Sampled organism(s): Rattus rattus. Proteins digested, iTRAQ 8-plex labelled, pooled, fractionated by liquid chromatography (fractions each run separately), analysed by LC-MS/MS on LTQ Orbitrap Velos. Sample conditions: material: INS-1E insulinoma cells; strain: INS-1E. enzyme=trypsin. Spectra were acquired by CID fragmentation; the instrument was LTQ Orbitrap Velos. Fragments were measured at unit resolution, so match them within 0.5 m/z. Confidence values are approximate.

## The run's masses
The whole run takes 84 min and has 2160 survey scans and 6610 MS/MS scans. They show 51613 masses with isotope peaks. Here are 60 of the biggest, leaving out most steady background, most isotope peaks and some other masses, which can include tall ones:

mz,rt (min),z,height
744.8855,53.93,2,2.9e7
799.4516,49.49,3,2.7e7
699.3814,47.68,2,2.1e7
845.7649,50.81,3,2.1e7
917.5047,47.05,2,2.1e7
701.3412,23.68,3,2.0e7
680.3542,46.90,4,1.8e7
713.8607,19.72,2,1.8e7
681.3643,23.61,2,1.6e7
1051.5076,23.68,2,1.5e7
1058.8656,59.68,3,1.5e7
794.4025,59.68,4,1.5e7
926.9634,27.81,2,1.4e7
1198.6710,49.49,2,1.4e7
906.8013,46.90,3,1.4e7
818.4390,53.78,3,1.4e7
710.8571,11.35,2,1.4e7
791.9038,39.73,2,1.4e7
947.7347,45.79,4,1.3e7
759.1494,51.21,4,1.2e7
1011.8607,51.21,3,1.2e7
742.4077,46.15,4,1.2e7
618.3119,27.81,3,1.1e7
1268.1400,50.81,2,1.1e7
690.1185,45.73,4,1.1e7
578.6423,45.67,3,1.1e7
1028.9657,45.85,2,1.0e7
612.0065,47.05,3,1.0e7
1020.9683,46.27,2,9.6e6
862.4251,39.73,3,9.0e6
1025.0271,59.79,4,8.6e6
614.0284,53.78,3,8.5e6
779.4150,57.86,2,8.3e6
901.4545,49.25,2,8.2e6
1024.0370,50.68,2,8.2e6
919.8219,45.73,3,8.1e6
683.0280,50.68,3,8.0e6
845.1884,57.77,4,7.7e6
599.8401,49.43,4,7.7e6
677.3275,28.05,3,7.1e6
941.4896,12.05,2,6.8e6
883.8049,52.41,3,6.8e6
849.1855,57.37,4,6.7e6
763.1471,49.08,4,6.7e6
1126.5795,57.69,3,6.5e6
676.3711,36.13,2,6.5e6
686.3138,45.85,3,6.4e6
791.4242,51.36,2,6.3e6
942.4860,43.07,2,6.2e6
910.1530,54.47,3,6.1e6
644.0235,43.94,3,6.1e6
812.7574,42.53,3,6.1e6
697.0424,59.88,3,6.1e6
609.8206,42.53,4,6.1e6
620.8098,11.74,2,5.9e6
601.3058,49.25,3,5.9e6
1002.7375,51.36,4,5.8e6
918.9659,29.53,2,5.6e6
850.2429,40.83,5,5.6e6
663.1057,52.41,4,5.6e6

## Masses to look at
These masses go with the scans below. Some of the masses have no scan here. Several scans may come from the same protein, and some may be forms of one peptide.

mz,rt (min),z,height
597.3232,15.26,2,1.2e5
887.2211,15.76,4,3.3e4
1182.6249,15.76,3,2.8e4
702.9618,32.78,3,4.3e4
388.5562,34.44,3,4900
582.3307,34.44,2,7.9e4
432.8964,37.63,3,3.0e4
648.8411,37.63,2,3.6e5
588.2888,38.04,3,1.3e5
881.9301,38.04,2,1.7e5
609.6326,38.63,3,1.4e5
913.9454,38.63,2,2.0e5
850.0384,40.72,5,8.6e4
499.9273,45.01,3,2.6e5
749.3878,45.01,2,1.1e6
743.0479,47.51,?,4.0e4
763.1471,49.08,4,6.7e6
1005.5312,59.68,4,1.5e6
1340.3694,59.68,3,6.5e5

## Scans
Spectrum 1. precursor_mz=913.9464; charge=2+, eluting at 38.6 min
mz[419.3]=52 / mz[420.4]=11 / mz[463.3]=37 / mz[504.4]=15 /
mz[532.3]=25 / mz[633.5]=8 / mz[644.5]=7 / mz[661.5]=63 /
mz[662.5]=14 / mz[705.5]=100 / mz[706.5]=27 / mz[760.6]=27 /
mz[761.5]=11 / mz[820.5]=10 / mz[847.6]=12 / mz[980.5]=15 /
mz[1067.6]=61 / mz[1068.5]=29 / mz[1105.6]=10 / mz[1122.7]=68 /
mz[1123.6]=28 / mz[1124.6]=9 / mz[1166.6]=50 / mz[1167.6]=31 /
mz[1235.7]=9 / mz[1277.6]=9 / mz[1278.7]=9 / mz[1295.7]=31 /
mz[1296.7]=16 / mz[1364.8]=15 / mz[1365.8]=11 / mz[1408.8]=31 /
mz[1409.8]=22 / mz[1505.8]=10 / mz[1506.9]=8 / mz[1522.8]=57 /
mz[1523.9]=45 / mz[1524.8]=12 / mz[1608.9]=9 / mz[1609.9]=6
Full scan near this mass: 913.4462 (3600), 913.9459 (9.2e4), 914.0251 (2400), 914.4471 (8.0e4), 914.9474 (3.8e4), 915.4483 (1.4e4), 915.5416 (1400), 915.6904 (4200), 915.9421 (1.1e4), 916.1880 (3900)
Assigned peaks:
463.3 → y5
705.5 → y7 +LE
820.5 → y8 +D
980.5 → y9 +C[Carbamidomethyl]
1067.6 → y10 +S
1166.6 → y11 +V
1295.7 → y12 +E
1408.8 → y13 +L
419.3 → b1 +[iTRAQ8plex]-N
532.3 → b2 +L
661.5 → b3 +E
760.6 → b4 +V
847.6 → b5 +S
1122.7 → b7 +C[Carbamidomethyl]D
1235.7 → b8 +L
1364.8 → b9 +E
1277.6 → y12-18
644.5 → b3-17
1105.6 → b7-17
504.4 → a2
633.5 → a3
420.4 → b1 M+1
662.5 → b3 M+1
706.5 → y7 M+1
761.5 → b4 M+1
1068.5 → y10 M+1
1123.6 → b7 M+1
1167.6 → y11 M+1
1296.7 → y12 M+1
1365.8 → b9 M+1
1409.8 → y13 M+1
Shortlist: {"[iTRAQ8plex]-NLEVSC[Carbamidomethyl]DLESGGSR": "99%"}
Source protein: Tankyrase 1 binding protein 1 (Tnks1bp1, D3ZF26, Rattus norvegicus)

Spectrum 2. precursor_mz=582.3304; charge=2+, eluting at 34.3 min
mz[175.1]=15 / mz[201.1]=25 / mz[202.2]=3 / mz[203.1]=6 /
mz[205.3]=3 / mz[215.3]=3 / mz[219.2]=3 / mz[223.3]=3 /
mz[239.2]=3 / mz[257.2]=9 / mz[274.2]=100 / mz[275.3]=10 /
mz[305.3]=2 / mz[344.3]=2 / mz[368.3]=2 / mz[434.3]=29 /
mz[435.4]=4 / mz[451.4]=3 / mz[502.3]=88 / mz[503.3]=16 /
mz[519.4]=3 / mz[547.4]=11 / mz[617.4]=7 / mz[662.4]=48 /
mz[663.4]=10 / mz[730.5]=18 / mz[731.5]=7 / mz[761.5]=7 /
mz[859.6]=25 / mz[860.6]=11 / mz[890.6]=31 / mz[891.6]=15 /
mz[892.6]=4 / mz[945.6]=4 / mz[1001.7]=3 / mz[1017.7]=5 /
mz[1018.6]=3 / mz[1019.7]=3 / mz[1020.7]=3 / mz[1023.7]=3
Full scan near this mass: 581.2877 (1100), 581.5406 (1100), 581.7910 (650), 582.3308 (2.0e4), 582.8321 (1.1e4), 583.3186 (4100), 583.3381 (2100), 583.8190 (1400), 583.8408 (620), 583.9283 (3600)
Assigned peaks:
175.1 → y1 +R
274.2 → y2 +V
502.3 → y4 +VE
617.4 → y5 +D
730.5 → y6 +I
434.3 → b1 +[iTRAQ8plex]-E
547.4 → b2 +I
662.4 → b3 +D
761.5 → b4 +V
890.6 → b5 +E
257.2 → y2-17
519.4 → a2
435.4 → b1 M+1
503.3 → y4 M+1
663.4 → b3 M+1
731.5 → y6 M+1
891.6 → b5 M+1
Shortlist: {"[iTRAQ8plex]-EIDVEVR": "99%"}
Source protein: Pyruvate dehydrogenase E1 component subunit alpha, somatic form, mitochondrial (Pdha1, P26284, Rattus norvegicus)

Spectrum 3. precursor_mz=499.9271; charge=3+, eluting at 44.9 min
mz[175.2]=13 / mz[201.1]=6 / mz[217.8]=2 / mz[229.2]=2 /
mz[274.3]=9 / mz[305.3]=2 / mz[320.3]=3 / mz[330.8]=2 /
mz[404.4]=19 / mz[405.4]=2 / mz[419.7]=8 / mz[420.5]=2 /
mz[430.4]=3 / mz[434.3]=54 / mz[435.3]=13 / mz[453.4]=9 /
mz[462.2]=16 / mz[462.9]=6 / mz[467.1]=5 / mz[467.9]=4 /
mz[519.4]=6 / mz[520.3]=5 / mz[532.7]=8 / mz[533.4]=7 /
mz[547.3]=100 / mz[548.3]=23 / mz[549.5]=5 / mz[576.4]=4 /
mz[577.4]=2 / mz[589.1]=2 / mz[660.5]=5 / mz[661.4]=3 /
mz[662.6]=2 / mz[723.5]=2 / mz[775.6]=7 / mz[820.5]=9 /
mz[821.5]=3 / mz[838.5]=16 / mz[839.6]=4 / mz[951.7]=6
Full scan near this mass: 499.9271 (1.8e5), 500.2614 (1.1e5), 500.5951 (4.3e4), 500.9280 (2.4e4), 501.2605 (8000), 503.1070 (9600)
Assigned peaks:
175.2 → y1 +R
274.3 → y2 +V
434.3 → y3 +C[Carbamidomethyl]
217.8 → y3(2+)
547.3 → y4 +L
660.5 → y5 +I
330.8 → y5(2+)
775.6 → y6 +D
462.2 → y7(2+) +M[Oxidation]
404.4 → b1 +[iTRAQ8plex]-V
519.4 → b2 +D
576.4 → b3 +G
723.5 → b4 +M[Oxidation]
838.5 → b5 +D
419.7 → b5(2+)
951.7 → b6 +I
532.7 → b7(2+) +L
820.5 → b5-18
405.4 → b1 M+1
435.3 → y3 M+1
548.3 → y4 M+1
577.4 → b3 M+1
661.4 → y5 M+1
821.5 → b5-18 M+1
839.6 → b5 M+1
Shortlist: {"[iTRAQ8plex]-VDGM[Oxidation]DILC[Carbamidomethyl]VR": "99%"}
Source protein: Pyruvate dehydrogenase E1 component subunit alpha, somatic form, mitochondrial (Pdha1, P26284, Rattus norvegicus)

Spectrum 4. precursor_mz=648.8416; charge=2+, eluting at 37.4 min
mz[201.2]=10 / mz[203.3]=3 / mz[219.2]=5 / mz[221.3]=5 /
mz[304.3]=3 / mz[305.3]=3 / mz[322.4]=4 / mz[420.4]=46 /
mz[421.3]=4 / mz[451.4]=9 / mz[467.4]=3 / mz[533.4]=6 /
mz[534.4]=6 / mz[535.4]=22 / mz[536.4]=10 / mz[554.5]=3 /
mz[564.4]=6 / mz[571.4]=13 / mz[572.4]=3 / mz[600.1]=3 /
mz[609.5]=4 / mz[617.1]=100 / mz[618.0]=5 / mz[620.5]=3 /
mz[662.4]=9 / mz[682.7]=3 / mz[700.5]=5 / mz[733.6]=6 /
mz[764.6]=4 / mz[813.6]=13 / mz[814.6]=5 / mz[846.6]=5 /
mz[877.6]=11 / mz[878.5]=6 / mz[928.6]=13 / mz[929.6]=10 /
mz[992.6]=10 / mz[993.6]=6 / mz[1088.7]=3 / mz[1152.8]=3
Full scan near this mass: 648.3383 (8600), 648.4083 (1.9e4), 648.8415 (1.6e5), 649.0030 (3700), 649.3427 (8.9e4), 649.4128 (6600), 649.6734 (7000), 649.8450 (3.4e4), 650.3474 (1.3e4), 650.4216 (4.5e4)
Assigned peaks:
304.3 → y2 +ER
451.4 → y3 +M[Oxidation]
564.4 → y4 +L
764.6 → y6 +EA
877.6 → y7 +I
420.4 → b1 +[iTRAQ8plex]-D
533.4 → b2 +I
662.4 → b3 +E
733.6 → b4 +A
846.6 → b5 +L
993.6 → b6 +M[Oxidation]
421.3 → b1 M+1
878.5 → y7 M+1
Shortlist: {"[iTRAQ8plex]-DIEALM[Oxidation]ER": "99%"}
Source protein: RCG31441 (Sesn2, A0A8I5Y865, Rattus norvegicus)

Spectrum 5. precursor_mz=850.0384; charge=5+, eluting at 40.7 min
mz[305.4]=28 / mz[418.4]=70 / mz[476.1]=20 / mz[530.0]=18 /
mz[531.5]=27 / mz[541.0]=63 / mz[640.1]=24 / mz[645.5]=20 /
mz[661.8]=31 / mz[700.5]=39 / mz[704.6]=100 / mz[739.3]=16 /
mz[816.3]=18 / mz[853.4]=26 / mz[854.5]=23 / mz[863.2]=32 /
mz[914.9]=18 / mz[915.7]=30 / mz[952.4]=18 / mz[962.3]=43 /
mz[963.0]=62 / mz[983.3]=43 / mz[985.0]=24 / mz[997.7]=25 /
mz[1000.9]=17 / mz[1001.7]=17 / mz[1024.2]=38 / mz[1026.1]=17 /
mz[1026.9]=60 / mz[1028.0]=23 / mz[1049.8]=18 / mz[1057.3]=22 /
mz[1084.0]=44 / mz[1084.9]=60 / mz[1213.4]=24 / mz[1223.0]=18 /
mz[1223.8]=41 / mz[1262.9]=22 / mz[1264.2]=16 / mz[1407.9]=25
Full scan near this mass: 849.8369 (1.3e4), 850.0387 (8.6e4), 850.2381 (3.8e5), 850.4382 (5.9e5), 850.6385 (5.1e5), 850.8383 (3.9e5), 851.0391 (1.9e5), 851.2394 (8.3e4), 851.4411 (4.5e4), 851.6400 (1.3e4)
Assigned peaks: none
Shortlist: no peptide assigned

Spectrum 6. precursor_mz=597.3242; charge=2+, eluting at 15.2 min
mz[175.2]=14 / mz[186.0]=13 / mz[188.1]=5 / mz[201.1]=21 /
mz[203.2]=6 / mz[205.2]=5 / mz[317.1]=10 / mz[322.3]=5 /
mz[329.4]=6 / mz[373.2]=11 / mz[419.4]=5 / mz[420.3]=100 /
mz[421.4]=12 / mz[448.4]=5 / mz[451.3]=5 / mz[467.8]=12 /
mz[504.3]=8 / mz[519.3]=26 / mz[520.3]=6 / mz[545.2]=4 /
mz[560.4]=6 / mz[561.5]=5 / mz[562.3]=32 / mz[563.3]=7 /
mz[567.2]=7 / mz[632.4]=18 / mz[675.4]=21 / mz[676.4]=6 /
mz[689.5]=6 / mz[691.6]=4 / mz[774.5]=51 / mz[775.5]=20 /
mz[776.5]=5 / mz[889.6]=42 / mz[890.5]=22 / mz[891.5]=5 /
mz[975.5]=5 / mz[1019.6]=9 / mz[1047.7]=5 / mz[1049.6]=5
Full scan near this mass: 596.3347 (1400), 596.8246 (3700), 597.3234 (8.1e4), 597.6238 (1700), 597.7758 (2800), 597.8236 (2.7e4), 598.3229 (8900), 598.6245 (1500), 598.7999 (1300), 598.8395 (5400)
Assigned peaks:
175.2 → y1 +R
562.3 → y5
675.4 → y6 +I
774.5 → y7 +V
420.3 → b1 +[iTRAQ8plex]-D
519.3 → b2 +V
632.4 → b3 +I
689.5 → b4 +G
776.5 → b5 +S
1019.6 → b7 +QD
545.2 → y5-17
421.4 → b1 M+1
520.3 → b2 M+1
563.3 → y5 M+1
676.4 → y6 M+1
775.5 → y7 M+1
Shortlist: {"[iTRAQ8plex]-DVIGSQDR": "99%"}
Source protein: Ubiquitin carboxyl-terminal hydrolase 54 (Usp54, Q6IE24, Rattus norvegicus)

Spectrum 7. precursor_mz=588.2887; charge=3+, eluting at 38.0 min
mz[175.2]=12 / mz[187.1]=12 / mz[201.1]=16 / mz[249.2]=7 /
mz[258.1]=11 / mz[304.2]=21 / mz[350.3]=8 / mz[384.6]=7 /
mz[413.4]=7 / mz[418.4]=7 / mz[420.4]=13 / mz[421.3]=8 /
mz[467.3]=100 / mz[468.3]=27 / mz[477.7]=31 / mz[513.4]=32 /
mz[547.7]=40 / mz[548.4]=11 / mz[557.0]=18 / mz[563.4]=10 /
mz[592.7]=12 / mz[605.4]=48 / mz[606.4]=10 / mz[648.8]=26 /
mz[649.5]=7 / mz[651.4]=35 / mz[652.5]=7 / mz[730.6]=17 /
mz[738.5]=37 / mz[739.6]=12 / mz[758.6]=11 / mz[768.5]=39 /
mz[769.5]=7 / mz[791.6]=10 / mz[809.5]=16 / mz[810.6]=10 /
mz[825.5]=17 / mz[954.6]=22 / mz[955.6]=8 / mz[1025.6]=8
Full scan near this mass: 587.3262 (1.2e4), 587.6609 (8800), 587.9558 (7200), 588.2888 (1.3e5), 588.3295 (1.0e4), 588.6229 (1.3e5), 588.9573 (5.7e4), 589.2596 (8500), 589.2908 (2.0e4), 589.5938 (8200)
Assigned peaks:
175.2 → y1 +R
304.2 → y2 +E
467.3 → y3 +Y
651.4 → y5 +AL
738.5 → y6 +S
809.5 → y7 +A
420.4 → b1 +[iTRAQ8plex]-N[Deamidated]
605.4 → b3 +GQ
768.5 → b4 +Y
825.5 → b5 +G
413.4 → b5(2+)
954.6 → b6 +E
477.7 → b6(2+)
1025.6 → b7 +A
513.4 → b7(2+)
557.0 → b8(2+) +S
592.7 → b9(2+) +A
648.8 → b10(2+) +L
730.6 → b11(2+) +Y
563.4 → y4-17
547.7 → b8-18(2+)
468.3 → y3 M+1
606.4 → b3 M+1
652.5 → y5 M+1
739.6 → y6 M+1
769.5 → b4 M+1
810.6 → y7 M+1
955.6 → b6 M+1
Shortlist: {"[iTRAQ8plex]-N[Deamidated]GQYGEASALYER": "95%"}
Source protein: Mitochondrial import receptor subunit TOM34 (Tomm34, Q3KRD5, Rattus norvegicus)

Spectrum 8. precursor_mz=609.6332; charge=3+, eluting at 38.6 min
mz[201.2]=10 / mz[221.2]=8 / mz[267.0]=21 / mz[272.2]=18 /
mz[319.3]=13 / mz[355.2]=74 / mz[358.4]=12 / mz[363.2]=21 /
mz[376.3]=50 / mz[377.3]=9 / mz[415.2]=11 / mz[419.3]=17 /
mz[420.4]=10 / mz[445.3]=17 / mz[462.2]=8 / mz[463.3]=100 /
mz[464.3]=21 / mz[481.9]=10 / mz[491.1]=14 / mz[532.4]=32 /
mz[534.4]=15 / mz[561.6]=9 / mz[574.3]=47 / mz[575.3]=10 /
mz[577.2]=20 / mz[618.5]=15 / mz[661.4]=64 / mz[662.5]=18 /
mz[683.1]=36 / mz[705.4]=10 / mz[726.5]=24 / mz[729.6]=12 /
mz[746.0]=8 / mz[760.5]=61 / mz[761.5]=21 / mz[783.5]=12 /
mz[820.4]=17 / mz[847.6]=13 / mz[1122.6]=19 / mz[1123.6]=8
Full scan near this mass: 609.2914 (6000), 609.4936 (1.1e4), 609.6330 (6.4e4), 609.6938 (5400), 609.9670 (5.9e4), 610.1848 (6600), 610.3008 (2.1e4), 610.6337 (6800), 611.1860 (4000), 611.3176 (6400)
The same neutral mass as scan 1, in a different charge state and at about the same time. The peaks in common include scan 1's b2, b3, b4, b5, b7, y5, y7 and y8.
Assigned peaks:
319.3 → y3 +GSR
376.3 → y4 +G
463.3 → y5 +S
705.4 → y7 +LE
820.4 → y8 +D
491.1 → y9(2+) +C[Carbamidomethyl]
534.4 → y10(2+) +S
419.3 → b1 +[iTRAQ8plex]-N
532.4 → b2 +L
661.4 → b3 +E
760.5 → b4 +V
847.6 → b5 +S
1122.6 → b7 +C[Carbamidomethyl]D
618.5 → b8(2+) +L
683.1 → b9(2+) +E
726.5 → b10(2+) +S
783.5 → b12(2+) +GG
445.3 → y5-18
574.3 → y6-18
481.9 → y9-18(2+)
746.0 → b11-18(2+)
377.3 → y4 M+1
464.3 → y5 M+1
662.5 → b3 M+1
761.5 → b4 M+1
1123.6 → b7 M+1
Shortlist: {"[iTRAQ8plex]-NLEVSC[Carbamidomethyl]DLESGGSR": "99%"}
Source protein: Tankyrase 1 binding protein 1 (Tnks1bp1, D3ZF26, Rattus norvegicus)

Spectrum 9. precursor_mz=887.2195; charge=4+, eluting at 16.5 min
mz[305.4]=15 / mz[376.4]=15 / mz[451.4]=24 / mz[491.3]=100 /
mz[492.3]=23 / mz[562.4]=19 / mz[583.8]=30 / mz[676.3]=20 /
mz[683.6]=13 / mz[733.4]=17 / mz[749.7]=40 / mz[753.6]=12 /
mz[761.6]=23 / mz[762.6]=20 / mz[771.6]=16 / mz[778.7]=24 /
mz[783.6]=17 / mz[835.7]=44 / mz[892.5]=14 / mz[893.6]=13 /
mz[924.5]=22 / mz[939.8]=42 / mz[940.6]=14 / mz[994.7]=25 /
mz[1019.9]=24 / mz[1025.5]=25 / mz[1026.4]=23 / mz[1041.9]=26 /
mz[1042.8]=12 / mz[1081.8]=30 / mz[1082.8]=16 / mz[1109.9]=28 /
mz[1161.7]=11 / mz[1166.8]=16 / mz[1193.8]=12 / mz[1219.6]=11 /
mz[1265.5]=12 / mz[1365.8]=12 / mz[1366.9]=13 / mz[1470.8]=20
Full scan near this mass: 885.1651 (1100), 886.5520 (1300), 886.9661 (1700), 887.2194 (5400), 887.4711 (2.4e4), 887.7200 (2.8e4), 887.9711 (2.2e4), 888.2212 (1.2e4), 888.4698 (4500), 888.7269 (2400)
Assigned peaks:
451.4 → y1 +K[iTRAQ8plex]
778.7 → y4 +QAQ
994.7 → y6 +TD
749.7 → y8(2+) +AK[iTRAQ8plex]
835.7 → y10(2+) +GD
892.5 → y11(2+) +N
376.4 → b1 +[iTRAQ8plex]-A
491.3 → b2 +D
562.4 → b3 +A
1166.8 → b6 +GK[iTRAQ8plex]D
583.8 → b6(2+)
733.4 → b9(2+) +ANN
761.6 → y4-17
492.3 → b2 M+1
Shortlist: {"[iTRAQ8plex]-ADAGK[iTRAQ8plex]DANNPAENGDAK[iTRAQ8plex]TDQAQK[iTRAQ8plex]": "90%"}
Source protein: Non-histone chromosomal protein HMG-17 (ENSRNOG00000068549, A0A8I6AC51, Rattus norvegicus)

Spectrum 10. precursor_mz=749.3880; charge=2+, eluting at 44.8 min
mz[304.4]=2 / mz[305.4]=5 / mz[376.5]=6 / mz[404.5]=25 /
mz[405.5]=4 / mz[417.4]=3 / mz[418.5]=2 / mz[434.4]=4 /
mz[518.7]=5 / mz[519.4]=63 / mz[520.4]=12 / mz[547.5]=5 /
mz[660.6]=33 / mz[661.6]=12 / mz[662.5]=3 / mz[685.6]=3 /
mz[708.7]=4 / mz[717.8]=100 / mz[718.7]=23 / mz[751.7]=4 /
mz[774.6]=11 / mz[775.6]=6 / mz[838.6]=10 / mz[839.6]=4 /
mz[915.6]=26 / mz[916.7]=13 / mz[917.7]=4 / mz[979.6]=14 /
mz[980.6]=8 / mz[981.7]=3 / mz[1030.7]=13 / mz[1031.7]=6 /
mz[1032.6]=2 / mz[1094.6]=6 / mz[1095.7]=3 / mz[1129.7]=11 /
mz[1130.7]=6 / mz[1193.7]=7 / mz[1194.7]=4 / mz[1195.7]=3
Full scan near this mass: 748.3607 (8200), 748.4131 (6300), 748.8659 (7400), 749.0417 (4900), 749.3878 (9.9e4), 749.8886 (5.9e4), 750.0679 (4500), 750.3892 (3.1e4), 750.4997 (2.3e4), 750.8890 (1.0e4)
The same neutral mass as scan 3, in a different charge state and at about the same time. Recurring here: that scan's b1, b2, b5, y3, y4 and y5.
Assigned peaks:
434.4 → y3 +C[Carbamidomethyl]VR
547.5 → y4 +L
660.6 → y5 +I
979.6 → y8 +GM[Oxidation]D
1094.6 → y9 +D
404.5 → b1 +[iTRAQ8plex]-V
519.4 → b2 +D
838.6 → b5 +GM[Oxidation]D
417.4 → y3-17
376.5 → a1
405.5 → b1 M+1
520.4 → b2 M+1
661.6 → y5 M+1
839.6 → b5 M+1
980.6 → y8 M+1
1095.7 → y9 M+1
Shortlist: {"[iTRAQ8plex]-VDGM[Oxidation]DILC[Carbamidomethyl]VR": "99%"}
Source protein: Pyruvate dehydrogenase E1 component subunit alpha, somatic form, mitochondrial (Pdha1, P26284, Rattus norvegicus)

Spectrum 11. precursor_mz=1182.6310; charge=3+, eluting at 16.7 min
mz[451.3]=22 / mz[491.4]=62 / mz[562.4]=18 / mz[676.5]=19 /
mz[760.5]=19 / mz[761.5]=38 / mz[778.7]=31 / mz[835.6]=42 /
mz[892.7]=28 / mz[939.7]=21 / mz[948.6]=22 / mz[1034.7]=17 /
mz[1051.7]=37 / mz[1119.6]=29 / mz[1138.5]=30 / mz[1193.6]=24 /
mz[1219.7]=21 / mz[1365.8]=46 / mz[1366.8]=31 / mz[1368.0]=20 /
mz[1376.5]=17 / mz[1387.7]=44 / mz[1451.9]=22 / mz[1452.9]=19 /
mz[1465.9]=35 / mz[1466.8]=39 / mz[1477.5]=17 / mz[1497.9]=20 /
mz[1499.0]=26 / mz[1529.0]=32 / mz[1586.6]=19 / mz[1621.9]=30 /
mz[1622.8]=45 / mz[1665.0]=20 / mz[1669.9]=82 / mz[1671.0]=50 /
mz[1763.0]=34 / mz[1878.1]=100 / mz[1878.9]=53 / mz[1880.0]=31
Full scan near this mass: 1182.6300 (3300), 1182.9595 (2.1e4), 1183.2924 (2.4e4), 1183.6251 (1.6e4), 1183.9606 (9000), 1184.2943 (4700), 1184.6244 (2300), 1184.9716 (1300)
The same neutral mass as scan 9, in a different charge state and at about the same time. Shared peaks include that scan's b2, b3, y1, y4, y10(2+) and y11(2+).
Assigned peaks:
451.3 → y1 +K[iTRAQ8plex]
778.7 → y4 +QAQ
1497.9 → y8
1669.9 → y10 +GD
835.6 → y10(2+)
892.7 → y11(2+) +N
491.4 → b2 +[iTRAQ8plex]-AD
562.4 → b3 +A
1051.7 → b5 +GK[iTRAQ8plex]
676.5 → b8(2+) +DAN
1465.9 → b9 +N
1763.0 → b12 +PAE
760.5 → y4-18
761.5 → y4-17
1034.7 → b5-17
1219.7 → b7-18
1466.8 → b9 M+1
1671.0 → y10 M+1
Shortlist: {"[iTRAQ8plex]-ADAGK[iTRAQ8plex]DANNPAENGDAK[iTRAQ8plex]TDQAQK[iTRAQ8plex]": "90%"}
Source protein: Non-histone chromosomal protein HMG-17 (ENSRNOG00000068549, A0A8I6AC51, Rattus norvegicus)

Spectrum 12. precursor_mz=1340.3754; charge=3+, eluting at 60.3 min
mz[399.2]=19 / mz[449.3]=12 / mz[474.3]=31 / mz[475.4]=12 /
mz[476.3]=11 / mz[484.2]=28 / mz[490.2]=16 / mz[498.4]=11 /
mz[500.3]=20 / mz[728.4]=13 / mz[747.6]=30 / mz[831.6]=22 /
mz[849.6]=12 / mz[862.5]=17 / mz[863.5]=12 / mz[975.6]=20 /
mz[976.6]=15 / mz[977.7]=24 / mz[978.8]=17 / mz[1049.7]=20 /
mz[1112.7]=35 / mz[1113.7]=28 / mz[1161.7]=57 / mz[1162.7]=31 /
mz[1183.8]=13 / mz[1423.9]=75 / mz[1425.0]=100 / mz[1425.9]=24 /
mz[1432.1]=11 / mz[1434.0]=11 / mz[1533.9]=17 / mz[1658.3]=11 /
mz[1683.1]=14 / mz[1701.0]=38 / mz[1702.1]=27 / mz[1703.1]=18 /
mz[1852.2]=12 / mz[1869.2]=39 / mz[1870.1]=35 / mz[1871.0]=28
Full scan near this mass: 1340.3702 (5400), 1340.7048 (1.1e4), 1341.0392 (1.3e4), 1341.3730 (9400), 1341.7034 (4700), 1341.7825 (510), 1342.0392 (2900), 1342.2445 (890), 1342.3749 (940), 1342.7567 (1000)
Assigned peaks:
474.3 → y4
747.6 → y7 +ATT
862.5 → y8 +D
975.6 → y9 +L
1112.7 → y10 +H
1183.8 → y11 +A
1701.0 → y16
1869.2 → y18 +PA
449.3 → b2 +[iTRAQ8plex]-GS
849.6 → b6
977.7 → b7 +Q
1161.7 → b9 +AI
1423.9 → b11 +YV
831.6 → b6-18
475.4 → y4 M+1
976.6 → y9 M+1
978.8 → b7 M+1
1113.7 → y10 M+1
1162.7 → b9 M+1
1702.1 → y16 M+1
1870.1 → y18 M+1
Shortlist: {"[iTRAQ8plex]-GSITSVQAIYVPADDLTDPAPATTFAHLDATTVLSR": "90%"}
Source protein: ATP synthase F(1) complex catalytic subunit beta, mitochondrial (Atp5f1b, P10719, Rattus norvegicus)

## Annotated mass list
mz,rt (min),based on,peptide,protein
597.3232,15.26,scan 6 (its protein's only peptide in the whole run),[iTRAQ8plex]-DVIGSQDR,Usp54 (rests on one peptide)
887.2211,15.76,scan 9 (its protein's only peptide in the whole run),[iTRAQ8plex]-ADAGK[iTRAQ8plex]DANNPAENGDAK[iTRAQ8plex]TDQAQK[iTRAQ8plex],Non-histone chromosomal protein HMG-17 (A0A8I6AC51) (rests on one peptide)
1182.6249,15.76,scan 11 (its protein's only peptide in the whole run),[iTRAQ8plex]-ADAGK[iTRAQ8plex]DANNPAENGDAK[iTRAQ8plex]TDQAQK[iTRAQ8plex],Non-histone chromosomal protein HMG-17 (A0A8I6AC51) (rests on one peptide)
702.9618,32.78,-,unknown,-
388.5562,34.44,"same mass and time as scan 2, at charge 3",[iTRAQ8plex]-EIDVEVR,Pdha1
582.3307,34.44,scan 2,[iTRAQ8plex]-EIDVEVR,Pdha1
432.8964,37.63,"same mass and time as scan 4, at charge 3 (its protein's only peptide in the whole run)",[iTRAQ8plex]-DIEALM[Oxidation]ER,Sesn2 (rests on one peptide)
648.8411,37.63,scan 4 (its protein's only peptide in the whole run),[iTRAQ8plex]-DIEALM[Oxidation]ER,Sesn2 (rests on one peptide)
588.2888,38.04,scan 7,[iTRAQ8plex]-N[Deamidated]GQYGEASALYER,Tomm34
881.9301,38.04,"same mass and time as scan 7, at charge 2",[iTRAQ8plex]-N[Deamidated]GQYGEASALYER,Tomm34
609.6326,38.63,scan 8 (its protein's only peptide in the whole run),[iTRAQ8plex]-NLEVSC[Carbamidomethyl]DLESGGSR,Tnks1bp1 (rests on one peptide)
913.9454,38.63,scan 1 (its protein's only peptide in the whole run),[iTRAQ8plex]-NLEVSC[Carbamidomethyl]DLESGGSR,Tnks1bp1 (rests on one peptide)
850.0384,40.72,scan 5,unknown,-
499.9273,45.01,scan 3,[iTRAQ8plex]-VDGM[Oxidation]DILC[Carbamidomethyl]VR,Pdha1
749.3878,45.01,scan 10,[iTRAQ8plex]-VDGM[Oxidation]DILC[Carbamidomethyl]VR,Pdha1
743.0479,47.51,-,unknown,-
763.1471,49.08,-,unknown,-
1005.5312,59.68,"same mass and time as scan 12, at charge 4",[iTRAQ8plex]-GSITSVQAIYVPADDLTDPAPATTFAHLDATTVLSR,Atp5f1b
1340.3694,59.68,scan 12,[iTRAQ8plex]-GSITSVQAIYVPADDLTDPAPATTFAHLDATTVLSR,Atp5f1b

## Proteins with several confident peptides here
- Scans 2, 3 and 10: 2 peptides of Pyruvate dehydrogenase E1 component subunit alpha, somatic form, mitochondrial (Pdha1, P26284, Rattus norvegicus). These scans cover residues 254-263 and 337-343 of its 390 residues.